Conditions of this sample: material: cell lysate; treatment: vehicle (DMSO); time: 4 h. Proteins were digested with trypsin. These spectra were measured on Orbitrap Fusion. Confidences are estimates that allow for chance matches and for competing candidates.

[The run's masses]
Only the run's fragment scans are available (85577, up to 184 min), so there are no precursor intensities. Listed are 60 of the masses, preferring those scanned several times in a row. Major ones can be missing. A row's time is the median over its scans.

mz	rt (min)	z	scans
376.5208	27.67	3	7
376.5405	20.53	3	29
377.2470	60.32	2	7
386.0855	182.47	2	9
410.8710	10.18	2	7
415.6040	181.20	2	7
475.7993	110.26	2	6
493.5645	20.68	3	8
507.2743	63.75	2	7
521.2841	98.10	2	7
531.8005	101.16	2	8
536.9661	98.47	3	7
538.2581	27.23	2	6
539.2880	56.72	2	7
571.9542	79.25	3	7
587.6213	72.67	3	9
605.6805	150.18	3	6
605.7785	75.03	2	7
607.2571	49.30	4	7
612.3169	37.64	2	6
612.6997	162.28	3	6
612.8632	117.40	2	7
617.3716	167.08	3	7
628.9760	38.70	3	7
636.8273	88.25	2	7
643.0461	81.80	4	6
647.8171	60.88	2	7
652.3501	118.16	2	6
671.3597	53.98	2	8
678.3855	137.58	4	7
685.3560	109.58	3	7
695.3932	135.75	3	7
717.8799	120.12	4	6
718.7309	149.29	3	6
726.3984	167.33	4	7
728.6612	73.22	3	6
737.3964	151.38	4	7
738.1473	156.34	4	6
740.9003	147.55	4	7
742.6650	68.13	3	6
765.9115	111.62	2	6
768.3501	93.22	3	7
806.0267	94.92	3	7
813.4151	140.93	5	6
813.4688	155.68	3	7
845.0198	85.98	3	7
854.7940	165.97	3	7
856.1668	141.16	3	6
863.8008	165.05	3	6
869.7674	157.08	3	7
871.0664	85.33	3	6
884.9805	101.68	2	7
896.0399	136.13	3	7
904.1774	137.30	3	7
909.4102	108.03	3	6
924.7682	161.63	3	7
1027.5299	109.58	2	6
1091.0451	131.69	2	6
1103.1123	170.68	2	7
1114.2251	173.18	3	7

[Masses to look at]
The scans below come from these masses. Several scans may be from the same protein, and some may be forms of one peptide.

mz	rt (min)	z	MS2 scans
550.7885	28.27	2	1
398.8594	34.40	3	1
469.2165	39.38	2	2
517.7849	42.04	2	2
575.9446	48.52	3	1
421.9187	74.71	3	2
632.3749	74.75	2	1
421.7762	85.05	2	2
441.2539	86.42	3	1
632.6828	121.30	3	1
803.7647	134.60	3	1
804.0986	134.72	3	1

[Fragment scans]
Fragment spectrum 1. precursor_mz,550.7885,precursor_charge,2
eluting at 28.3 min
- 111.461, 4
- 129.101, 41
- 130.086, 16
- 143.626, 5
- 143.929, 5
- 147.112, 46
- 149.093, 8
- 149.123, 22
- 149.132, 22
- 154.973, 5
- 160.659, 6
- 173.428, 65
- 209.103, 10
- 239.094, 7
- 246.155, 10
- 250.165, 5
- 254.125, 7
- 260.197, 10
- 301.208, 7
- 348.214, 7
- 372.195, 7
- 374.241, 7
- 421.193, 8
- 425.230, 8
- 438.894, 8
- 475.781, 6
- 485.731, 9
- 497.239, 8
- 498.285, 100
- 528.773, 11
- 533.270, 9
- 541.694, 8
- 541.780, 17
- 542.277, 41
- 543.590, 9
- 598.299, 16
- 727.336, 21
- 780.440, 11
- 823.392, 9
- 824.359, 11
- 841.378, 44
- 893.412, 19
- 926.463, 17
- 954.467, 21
Candidates:
  NRTPEENLK: 0.90
Protein: Glutamine--tRNA ligase (ABID13_004409, A0AA41K6L9, Enterocloster citroniae)
Annotation: y1 = 147.112 | y2 = 260.197 | y3 = 374.241 | b3 = 372.195 | b5 = 598.299 | b6 = 727.336 | b7 = 841.378 | b7++ = 421.193 | b8 = 954.467 | y1-H2O = 129.101 | y1-NH3 = 130.086 | b2-NH3 = 254.125 | b7-NH3 = 824.359 | a8 = 926.463 | p-H2O++ = 541.780 | p-NH3++ = 542.277

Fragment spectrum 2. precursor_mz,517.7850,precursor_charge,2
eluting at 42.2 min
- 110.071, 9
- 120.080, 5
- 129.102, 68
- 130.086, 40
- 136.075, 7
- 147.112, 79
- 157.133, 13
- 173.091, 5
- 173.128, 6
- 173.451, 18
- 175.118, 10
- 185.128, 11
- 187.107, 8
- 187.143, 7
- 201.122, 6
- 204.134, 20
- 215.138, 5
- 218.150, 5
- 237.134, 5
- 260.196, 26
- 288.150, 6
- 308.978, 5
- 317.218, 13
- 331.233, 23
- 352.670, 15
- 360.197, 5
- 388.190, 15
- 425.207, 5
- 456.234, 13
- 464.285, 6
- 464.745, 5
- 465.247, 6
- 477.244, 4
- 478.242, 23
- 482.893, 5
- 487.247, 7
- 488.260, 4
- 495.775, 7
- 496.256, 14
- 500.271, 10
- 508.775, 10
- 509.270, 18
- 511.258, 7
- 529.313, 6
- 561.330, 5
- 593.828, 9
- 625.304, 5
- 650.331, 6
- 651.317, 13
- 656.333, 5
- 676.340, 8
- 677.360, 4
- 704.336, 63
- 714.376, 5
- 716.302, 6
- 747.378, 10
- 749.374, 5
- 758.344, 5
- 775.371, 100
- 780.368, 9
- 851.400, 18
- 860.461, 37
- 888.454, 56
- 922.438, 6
Candidates:
  RGYTPEAIK: 0.98
Protein: Glutamine--tRNA ligase (ABID13_004409, A0AA41K6L9, Enterocloster citroniae)
Annotation: y1 = 147.112 | y2 = 260.196 | y3 = 331.233 | b4 = 478.242 | b5++ = 288.150 | b6 = 704.336 | b6++ = 352.670 | b7 = 775.371 | b7++ = 388.190 | b8 = 888.454 | y1-H2O = 129.102 | y1-NH3 = 130.086 | b7-NH3 = 758.344 | a6 = 676.340 | a7 = 747.378 | a8 = 860.461 | p-H2O++ = 508.775 | p-NH3++ = 509.270 | int(AI-CO) = 157.133 | int(AI) = 185.128 | immonium Y = 136.075

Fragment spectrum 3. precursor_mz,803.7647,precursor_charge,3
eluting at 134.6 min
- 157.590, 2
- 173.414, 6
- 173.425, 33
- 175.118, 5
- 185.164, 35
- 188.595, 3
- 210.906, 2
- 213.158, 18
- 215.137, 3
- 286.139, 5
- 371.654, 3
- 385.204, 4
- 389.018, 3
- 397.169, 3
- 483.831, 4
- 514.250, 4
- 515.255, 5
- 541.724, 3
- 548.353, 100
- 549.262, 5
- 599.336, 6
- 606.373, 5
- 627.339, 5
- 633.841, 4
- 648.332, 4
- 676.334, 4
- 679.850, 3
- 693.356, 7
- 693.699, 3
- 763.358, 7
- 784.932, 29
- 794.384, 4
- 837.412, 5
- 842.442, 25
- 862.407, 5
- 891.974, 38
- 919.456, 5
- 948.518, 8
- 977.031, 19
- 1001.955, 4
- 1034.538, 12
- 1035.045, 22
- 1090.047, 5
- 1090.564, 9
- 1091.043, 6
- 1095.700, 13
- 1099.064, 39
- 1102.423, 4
Candidates:
  LVEDGIVDGWDDPRLVSIAALR: 0.90
Protein: Glutamine--tRNA ligase (ABID13_004409, A0AA41K6L9, Enterocloster citroniae)
Annotation: y1 = 175.118 | y10 = 1095.700 | y10++ = 548.353 | y14++ = 784.932 | y15++ = 842.442 | y16++ = 891.974 | y17++ = 948.518 | y18++ = 977.031 | y19++ = 1034.538 | y20++ = 1099.064 | b2 = 213.158 | b5 = 514.250 | b6 = 627.339 | y20-H2O++ = 1090.047 | y20-NH3++ = 1090.564 | a2 = 185.164 | a6 = 599.336 | int(DGI) = 286.139 | y19++ 13C = 1035.045

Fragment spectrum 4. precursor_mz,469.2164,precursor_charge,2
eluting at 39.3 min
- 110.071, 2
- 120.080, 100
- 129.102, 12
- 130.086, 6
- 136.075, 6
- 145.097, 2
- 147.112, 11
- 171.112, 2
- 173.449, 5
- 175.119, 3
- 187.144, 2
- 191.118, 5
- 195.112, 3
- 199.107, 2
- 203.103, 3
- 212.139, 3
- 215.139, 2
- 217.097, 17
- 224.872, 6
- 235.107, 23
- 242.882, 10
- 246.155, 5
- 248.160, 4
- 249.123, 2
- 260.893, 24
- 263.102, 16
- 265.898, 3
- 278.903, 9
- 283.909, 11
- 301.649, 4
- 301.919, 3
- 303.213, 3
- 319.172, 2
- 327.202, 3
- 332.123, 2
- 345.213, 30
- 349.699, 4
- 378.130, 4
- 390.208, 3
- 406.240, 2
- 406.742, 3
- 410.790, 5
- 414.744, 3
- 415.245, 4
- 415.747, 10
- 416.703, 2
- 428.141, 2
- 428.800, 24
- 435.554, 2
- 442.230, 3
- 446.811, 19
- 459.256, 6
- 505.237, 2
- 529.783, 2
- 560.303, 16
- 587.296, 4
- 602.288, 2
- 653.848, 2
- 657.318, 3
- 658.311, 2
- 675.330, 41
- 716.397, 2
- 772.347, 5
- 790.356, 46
Candidates:
  FDDTNPTK: 0.99
Protein: Glutamine--tRNA ligase (ABID13_004409, A0AA41K6L9, Enterocloster citroniae)
Annotation: y1 = 147.112 | y2 = 248.160 | y3 = 345.213 | y4 = 459.256 | y5 = 560.303 | y6 = 675.330 | y7 = 790.356 | b2 = 263.102 | b3 = 378.130 | y1-H2O = 129.102 | y1-NH3 = 130.086 | y3-H2O = 327.202 | y4-NH3 = 442.230 | y6-H2O = 657.318 | y7-H2O = 772.347 | a2 = 235.107 | int(PT-CO) = 171.112 | int(PT) = 199.107 | immonium F = 120.080

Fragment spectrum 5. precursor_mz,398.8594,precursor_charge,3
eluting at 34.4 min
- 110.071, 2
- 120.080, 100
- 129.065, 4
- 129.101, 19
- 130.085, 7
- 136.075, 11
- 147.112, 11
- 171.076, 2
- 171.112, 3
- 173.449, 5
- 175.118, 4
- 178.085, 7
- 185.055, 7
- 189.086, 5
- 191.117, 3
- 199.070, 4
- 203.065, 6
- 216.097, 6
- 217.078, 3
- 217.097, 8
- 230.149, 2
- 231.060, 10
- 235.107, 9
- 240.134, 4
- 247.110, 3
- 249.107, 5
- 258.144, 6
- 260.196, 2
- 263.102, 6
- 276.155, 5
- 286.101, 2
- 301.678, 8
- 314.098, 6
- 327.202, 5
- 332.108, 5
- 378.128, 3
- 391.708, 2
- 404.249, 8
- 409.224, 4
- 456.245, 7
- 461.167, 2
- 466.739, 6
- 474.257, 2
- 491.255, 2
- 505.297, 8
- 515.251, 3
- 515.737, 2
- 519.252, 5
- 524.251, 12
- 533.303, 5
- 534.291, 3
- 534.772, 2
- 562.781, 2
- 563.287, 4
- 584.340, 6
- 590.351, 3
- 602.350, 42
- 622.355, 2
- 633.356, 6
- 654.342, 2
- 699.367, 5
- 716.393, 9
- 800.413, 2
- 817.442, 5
Against scan 4, this peptide measures about 257.14 Da heavier. Recurring here: that scan's b2, b3 and y1. Shifted by that mass: scan 4's y2 to 505.297 (y4 here), y3 to 602.350 (y5 here), y4 to 716.393 (y6 here), y5 to 817.442 (y7 here).
Candidates:
  FDDTNPTKEK: 0.99
Protein: Glutamine--tRNA ligase (ABID13_004409, A0AA41K6L9, Enterocloster citroniae)
Annotation: y1 = 147.112 | y2 = 276.155 | y3 = 404.249 | y4 = 505.297 | y5 = 602.350 | y5++ = 301.678 | y6 = 716.393 | y7 = 817.442 | y7++ = 409.224 | y8++ = 466.739 | y9++ = 524.251 | b2 = 263.102 | b3 = 378.128 | y1-H2O = 129.101 | y1-NH3 = 130.085 | y2-H2O = 258.144 | y5-H2O = 584.340 | y6-NH3 = 699.367 | y7-NH3 = 800.413 | b4-H2O = 461.167 | a2 = 235.107 | int(DD-CO) = 203.065 | int(TN) = 216.097 | int(TK) = 230.149 | int(DD) = 231.060 | int(DDT-H2O) = 314.098 | int(PTK) = 327.202 | int(DDT) = 332.108 | int(PTKE) = 456.245 | immonium F = 120.080

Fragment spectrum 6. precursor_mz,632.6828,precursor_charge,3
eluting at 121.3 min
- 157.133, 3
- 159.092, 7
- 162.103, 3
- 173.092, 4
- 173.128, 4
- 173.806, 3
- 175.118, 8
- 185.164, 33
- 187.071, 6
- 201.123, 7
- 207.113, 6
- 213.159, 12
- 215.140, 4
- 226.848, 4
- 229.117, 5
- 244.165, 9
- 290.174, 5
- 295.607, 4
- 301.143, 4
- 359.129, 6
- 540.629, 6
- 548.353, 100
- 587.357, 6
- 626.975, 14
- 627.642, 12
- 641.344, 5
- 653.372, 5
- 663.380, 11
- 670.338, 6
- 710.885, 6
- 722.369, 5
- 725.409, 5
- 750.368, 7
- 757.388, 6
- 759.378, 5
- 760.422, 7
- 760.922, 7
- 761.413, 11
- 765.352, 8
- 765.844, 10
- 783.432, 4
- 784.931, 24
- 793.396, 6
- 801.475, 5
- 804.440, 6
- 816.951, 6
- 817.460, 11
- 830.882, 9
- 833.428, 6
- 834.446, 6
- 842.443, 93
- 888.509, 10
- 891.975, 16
Compared with scan 3, this peptide measures about 513.25 Da lighter. The peaks in common include that scan's b2, y1, y10++, y14++, y15++ and y16++.
Candidates:
  IVDGWDDPRLVSIAALR: 0.90
Protein: Glutamine--tRNA ligase (ABID13_004409, A0AA41K6L9, Enterocloster citroniae)
Annotation: y1 = 175.118 | y10++ = 548.353 | y12++ = 663.380 | y14++ = 784.931 | y15++ = 842.443 | y16++ = 891.975 | b2 = 213.159 | a2 = 185.164 | int(SI-CO) = 173.128 | int(SI) = 201.123 | immonium W = 159.092

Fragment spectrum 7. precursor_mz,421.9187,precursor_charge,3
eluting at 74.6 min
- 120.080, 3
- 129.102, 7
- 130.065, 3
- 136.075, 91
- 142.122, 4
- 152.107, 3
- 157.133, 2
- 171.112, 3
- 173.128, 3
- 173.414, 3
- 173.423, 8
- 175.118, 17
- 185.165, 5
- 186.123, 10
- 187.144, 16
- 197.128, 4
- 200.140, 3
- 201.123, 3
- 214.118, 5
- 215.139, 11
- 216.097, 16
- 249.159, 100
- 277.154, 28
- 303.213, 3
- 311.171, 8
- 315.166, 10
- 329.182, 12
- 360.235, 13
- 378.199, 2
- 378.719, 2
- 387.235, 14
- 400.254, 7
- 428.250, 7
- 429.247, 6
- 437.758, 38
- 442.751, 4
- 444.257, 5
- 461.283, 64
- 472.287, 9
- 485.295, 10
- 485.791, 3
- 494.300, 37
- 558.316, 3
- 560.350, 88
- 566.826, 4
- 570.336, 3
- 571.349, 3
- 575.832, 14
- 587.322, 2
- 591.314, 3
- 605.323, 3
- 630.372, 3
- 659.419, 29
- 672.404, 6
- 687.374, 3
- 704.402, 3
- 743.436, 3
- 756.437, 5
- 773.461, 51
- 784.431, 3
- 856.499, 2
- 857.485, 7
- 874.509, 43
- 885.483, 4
Candidates:
  LYLTNVVTGKR: 0.99
Protein: Glutamine--tRNA ligase (ABID13_004409, A0AA41K6L9, Enterocloster citroniae)
Annotation: y1 = 175.118 | y2 = 303.213 | y3 = 360.235 | y4 = 461.283 | y5 = 560.350 | y6 = 659.419 | y7 = 773.461 | y7++ = 387.235 | y8 = 874.509 | y8++ = 437.758 | y9++ = 494.300 | y10++ = 575.832 | b2 = 277.154 | b5 = 605.323 | b6 = 704.402 | y4-NH3 = 444.257 | y7-NH3 = 756.437 | y7-NH3++ = 378.719 | y8-H2O = 856.499 | y8-NH3 = 857.485 | y8-NH3++ = 429.247 | y9-H2O++ = 485.295 | y9-NH3++ = 485.791 | y10-H2O++ = 566.826 | b5-H2O = 587.322 | b6-NH3 = 687.374 | a2 = 249.159 | int(VT-CO) = 173.128 | int(GK) = 186.123 | int(LT-CO) = 187.144 | int(LT-H2O) = 197.128 | int(VT) = 201.123 | int(NV) = 214.118 | int(LT) = 215.139 | int(TN) = 216.097 | int(LTN-H2O) = 311.171 | int(TNV) = 315.166 | int(LTN) = 329.182 | int(YLT) = 378.199 | int(LTNV) = 428.250 | immonium Y = 136.075

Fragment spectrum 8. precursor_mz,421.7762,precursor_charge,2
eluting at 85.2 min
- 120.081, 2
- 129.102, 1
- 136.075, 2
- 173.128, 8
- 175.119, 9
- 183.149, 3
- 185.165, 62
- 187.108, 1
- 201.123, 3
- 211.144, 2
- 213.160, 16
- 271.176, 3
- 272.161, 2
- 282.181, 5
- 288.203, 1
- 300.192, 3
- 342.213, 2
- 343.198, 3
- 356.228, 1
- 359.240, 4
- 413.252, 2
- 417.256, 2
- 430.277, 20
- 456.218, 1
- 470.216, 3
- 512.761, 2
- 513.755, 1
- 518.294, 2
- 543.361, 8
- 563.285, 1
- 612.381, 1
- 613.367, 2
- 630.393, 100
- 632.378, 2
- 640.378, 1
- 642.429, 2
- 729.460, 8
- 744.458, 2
Candidates:
  LVSIAALR: 0.99
Protein: Glutamine--tRNA ligase (ABID13_004409, A0AA41K6L9, Enterocloster citroniae)
Annotation: y1 = 175.119 | y2 = 288.203 | y3 = 359.240 | y4 = 430.277 | y5 = 543.361 | y6 = 630.393 | y7 = 729.460 | b2 = 213.160 | b3 = 300.192 | y2-NH3 = 271.176 | y3-NH3 = 342.213 | y4-NH3 = 413.252 | y6-H2O = 612.381 | y6-NH3 = 613.367 | y7-H2O++ = 356.228 | b3-H2O = 282.181 | a2 = 185.165 | int(SI-CO) = 173.128 | int(VS) = 187.108 | int(SI) = 201.123 | int(SIA) = 272.161 | int(SIAA) = 343.198

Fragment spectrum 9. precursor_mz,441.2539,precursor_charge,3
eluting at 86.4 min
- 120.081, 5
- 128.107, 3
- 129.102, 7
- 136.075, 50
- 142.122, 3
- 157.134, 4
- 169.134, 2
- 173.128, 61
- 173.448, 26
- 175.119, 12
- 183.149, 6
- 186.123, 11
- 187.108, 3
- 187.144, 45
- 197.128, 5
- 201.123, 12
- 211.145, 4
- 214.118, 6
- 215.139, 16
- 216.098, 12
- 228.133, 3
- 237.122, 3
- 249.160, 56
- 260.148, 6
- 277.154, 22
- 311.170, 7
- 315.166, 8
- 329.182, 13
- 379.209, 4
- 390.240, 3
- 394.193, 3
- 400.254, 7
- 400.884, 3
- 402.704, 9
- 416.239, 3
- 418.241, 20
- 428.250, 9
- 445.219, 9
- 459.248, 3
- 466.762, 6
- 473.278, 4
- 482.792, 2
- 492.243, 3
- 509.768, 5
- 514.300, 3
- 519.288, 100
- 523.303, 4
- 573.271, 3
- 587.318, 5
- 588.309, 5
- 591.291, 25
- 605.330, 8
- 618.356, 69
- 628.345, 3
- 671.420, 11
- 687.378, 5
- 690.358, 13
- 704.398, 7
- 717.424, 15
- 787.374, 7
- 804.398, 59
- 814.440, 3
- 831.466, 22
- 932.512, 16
Against scan 7, the neutral mass is about 58.01 Da heavier. The peaks in common include scan 7's b2, b5, b6 and y1. Moved by the same mass: that scan's y3 to 418.241, y4 to 519.288, y5 to 618.356, y6 to 717.424, y7 to 831.466.
Candidates:
  LYLTNVVTGK[Carboxymethyl]R: 0.75
Protein: Glutamine--tRNA ligase (ABID13_004409, A0AA41K6L9, Enterocloster citroniae), if the peptide is right
Annotation: y1 = 175.119 | y3 = 418.241 | y4 = 519.288 | y4++ = 260.148 | y5 = 618.356 | y6 = 717.424 | y7 = 831.466 | y7++ = 416.239 | y8 = 932.512 | y8++ = 466.762 | y9++ = 523.303 | b2 = 277.154 | b3 = 390.240 | b5 = 605.330 | b6 = 704.398 | y7-NH3 = 814.440 | y9-H2O++ = 514.300 | b4-H2O = 473.278 | b5-H2O = 587.318 | a2 = 249.160 | int(VT-CO) = 173.128 | int(NV-CO) = 186.123 | int(LT-CO) = 187.144 | int(LT-H2O) = 197.128 | int(VT) = 201.123 | int(NV) = 214.118 | int(LT) = 215.139 | int(TN) = 216.098 | int(LTN-H2O) = 311.170 | int(TNV) = 315.166 | int(LTN) = 329.182 | int(LTNV) = 428.250 | int(YLTN) = 492.243 | immonium Y = 136.075

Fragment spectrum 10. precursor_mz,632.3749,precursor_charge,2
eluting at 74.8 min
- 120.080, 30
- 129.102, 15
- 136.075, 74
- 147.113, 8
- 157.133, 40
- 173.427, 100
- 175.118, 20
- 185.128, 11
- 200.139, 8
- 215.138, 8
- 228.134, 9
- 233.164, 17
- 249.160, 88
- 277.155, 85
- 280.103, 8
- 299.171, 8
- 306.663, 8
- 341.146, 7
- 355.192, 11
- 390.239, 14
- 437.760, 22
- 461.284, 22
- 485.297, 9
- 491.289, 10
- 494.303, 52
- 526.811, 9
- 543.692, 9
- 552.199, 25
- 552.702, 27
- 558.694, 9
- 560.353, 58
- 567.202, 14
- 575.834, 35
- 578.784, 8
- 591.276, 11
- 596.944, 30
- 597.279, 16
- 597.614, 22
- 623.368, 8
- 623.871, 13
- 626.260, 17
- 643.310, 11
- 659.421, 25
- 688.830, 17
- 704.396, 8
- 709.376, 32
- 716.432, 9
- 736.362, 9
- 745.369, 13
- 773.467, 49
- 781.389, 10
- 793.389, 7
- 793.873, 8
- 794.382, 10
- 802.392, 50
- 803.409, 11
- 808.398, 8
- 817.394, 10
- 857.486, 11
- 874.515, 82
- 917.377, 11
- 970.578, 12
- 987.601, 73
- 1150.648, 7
Same neutral mass as scan 7, at another charge and at about the same time. Recurring here: that scan's y4, y5, y6, y7, y8, y8++, y9++ and y10++.
Candidates:
  LYLTNVVTGKR: 0.99
Protein: Glutamine--tRNA ligase (ABID13_004409, A0AA41K6L9, Enterocloster citroniae)
Annotation: y1 = 175.118 | y4 = 461.284 | y5 = 560.353 | y6 = 659.421 | y7 = 773.467 | y8 = 874.515 | y8++ = 437.760 | y9 = 987.601 | y9++ = 494.303 | y10 = 1150.648 | y10++ = 575.834 | b2 = 277.155 | b3 = 390.239 | b4 = 491.289 | b6 = 704.396 | y8-NH3 = 857.486 | y9-NH3 = 970.578 | y9-H2O++ = 485.297 | a2 = 249.160 | p-H2O++ = 623.368 | p-NH3++ = 623.871 | int(LT) = 215.138 | immonium Y = 136.075

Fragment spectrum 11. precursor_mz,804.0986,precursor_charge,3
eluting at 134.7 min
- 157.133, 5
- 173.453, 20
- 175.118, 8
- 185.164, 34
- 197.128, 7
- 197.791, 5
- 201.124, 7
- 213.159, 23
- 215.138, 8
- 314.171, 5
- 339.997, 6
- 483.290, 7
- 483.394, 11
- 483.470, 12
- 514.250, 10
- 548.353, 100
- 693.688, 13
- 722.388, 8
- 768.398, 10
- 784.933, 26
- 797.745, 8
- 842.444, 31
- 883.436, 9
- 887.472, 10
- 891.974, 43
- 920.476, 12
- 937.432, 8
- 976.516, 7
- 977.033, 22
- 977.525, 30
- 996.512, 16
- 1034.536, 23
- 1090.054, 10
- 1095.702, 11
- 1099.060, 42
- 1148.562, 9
Candidates:
  LVEDGIVDGWDDPRLVSIAALR via the M+1 peak: 0.90
Protein: Glutamine--tRNA ligase (ABID13_004409, A0AA41K6L9, Enterocloster citroniae)
Annotation: y1 = 175.118 | y10 = 1095.702 | y10++ = 548.353 | y14++ = 784.933 | y15++ = 842.444 | y16++ = 891.974 | y18++ = 977.033 | y19++ = 1034.536 | y20++ = 1099.060 | b2 = 213.159 | b5 = 514.250 | y20-H2O++ = 1090.054 | a2 = 185.164 | p-H2O+++ = 797.745 | int(SI) = 201.124

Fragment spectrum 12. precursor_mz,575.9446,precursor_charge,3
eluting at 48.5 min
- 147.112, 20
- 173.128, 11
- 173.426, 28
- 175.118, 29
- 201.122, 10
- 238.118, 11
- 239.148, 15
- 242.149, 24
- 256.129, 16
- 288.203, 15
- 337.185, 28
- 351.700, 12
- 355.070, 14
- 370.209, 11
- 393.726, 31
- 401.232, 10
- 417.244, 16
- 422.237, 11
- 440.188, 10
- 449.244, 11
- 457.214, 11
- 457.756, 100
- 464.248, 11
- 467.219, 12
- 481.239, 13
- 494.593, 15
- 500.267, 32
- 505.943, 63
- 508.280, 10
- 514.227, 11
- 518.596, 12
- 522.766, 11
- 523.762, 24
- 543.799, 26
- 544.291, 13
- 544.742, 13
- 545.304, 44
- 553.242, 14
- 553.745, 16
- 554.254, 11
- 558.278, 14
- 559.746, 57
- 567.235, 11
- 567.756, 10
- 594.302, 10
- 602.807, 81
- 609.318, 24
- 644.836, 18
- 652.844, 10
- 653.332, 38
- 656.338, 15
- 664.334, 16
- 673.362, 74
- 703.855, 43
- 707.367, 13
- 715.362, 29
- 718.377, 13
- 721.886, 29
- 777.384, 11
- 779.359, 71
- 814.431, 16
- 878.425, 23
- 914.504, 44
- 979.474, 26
Candidates:
  GDFTTPGKESPYRDR: 0.95
Protein: Glutamine--tRNA ligase (ABID13_004409, A0AA41K6L9, Enterocloster citroniae) (or a close relative)
Annotation: y1 = 175.118 | y10++ = 602.807 | y11++ = 653.332 | y12++ = 703.855 | y13++ = 777.384 | y13+++ = 518.596 | b9++ = 467.219

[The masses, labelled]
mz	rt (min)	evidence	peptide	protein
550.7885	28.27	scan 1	NRTPEENLK	Glutamine--tRNA ligase (A0AA41K6L9)
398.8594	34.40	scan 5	FDDTNPTKEK	Glutamine--tRNA ligase (A0AA41K6L9)
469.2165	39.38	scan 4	FDDTNPTK	Glutamine--tRNA ligase (A0AA41K6L9)
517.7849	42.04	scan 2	RGYTPEAIK	Glutamine--tRNA ligase (A0AA41K6L9)
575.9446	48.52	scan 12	GDFTTPGKESPYRDR	Glutamine--tRNA ligase (A0AA41K6L9) (or a close relative)
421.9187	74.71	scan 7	LYLTNVVTGKR	Glutamine--tRNA ligase (A0AA41K6L9)
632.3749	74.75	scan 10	LYLTNVVTGKR	Glutamine--tRNA ligase (A0AA41K6L9)
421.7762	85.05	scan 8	LVSIAALR	Glutamine--tRNA ligase (A0AA41K6L9)
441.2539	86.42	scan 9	LYLTNVVTGK[Carboxymethyl]R (uncertain)	Glutamine--tRNA ligase (A0AA41K6L9), if the peptide is right
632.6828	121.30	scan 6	IVDGWDDPRLVSIAALR	Glutamine--tRNA ligase (A0AA41K6L9)
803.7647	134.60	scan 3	LVEDGIVDGWDDPRLVSIAALR	Glutamine--tRNA ligase (A0AA41K6L9)
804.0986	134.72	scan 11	LVEDGIVDGWDDPRLVSIAALR via the M+1 peak	Glutamine--tRNA ligase (A0AA41K6L9)

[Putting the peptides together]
- Scans 1, 2, 3, 4, 5, 6, 7, 8, 10, 11 and 12: 9 peptides of Glutamine--tRNA ligase (ABID13_004409, A0AA41K6L9, Enterocloster citroniae). These scans cover residues 75-84, 144-165, 271-281, 286-307 and 309-317 of its 564 residues. 1 of the peptides could also come from a close relative. Scan 9 may belong here too.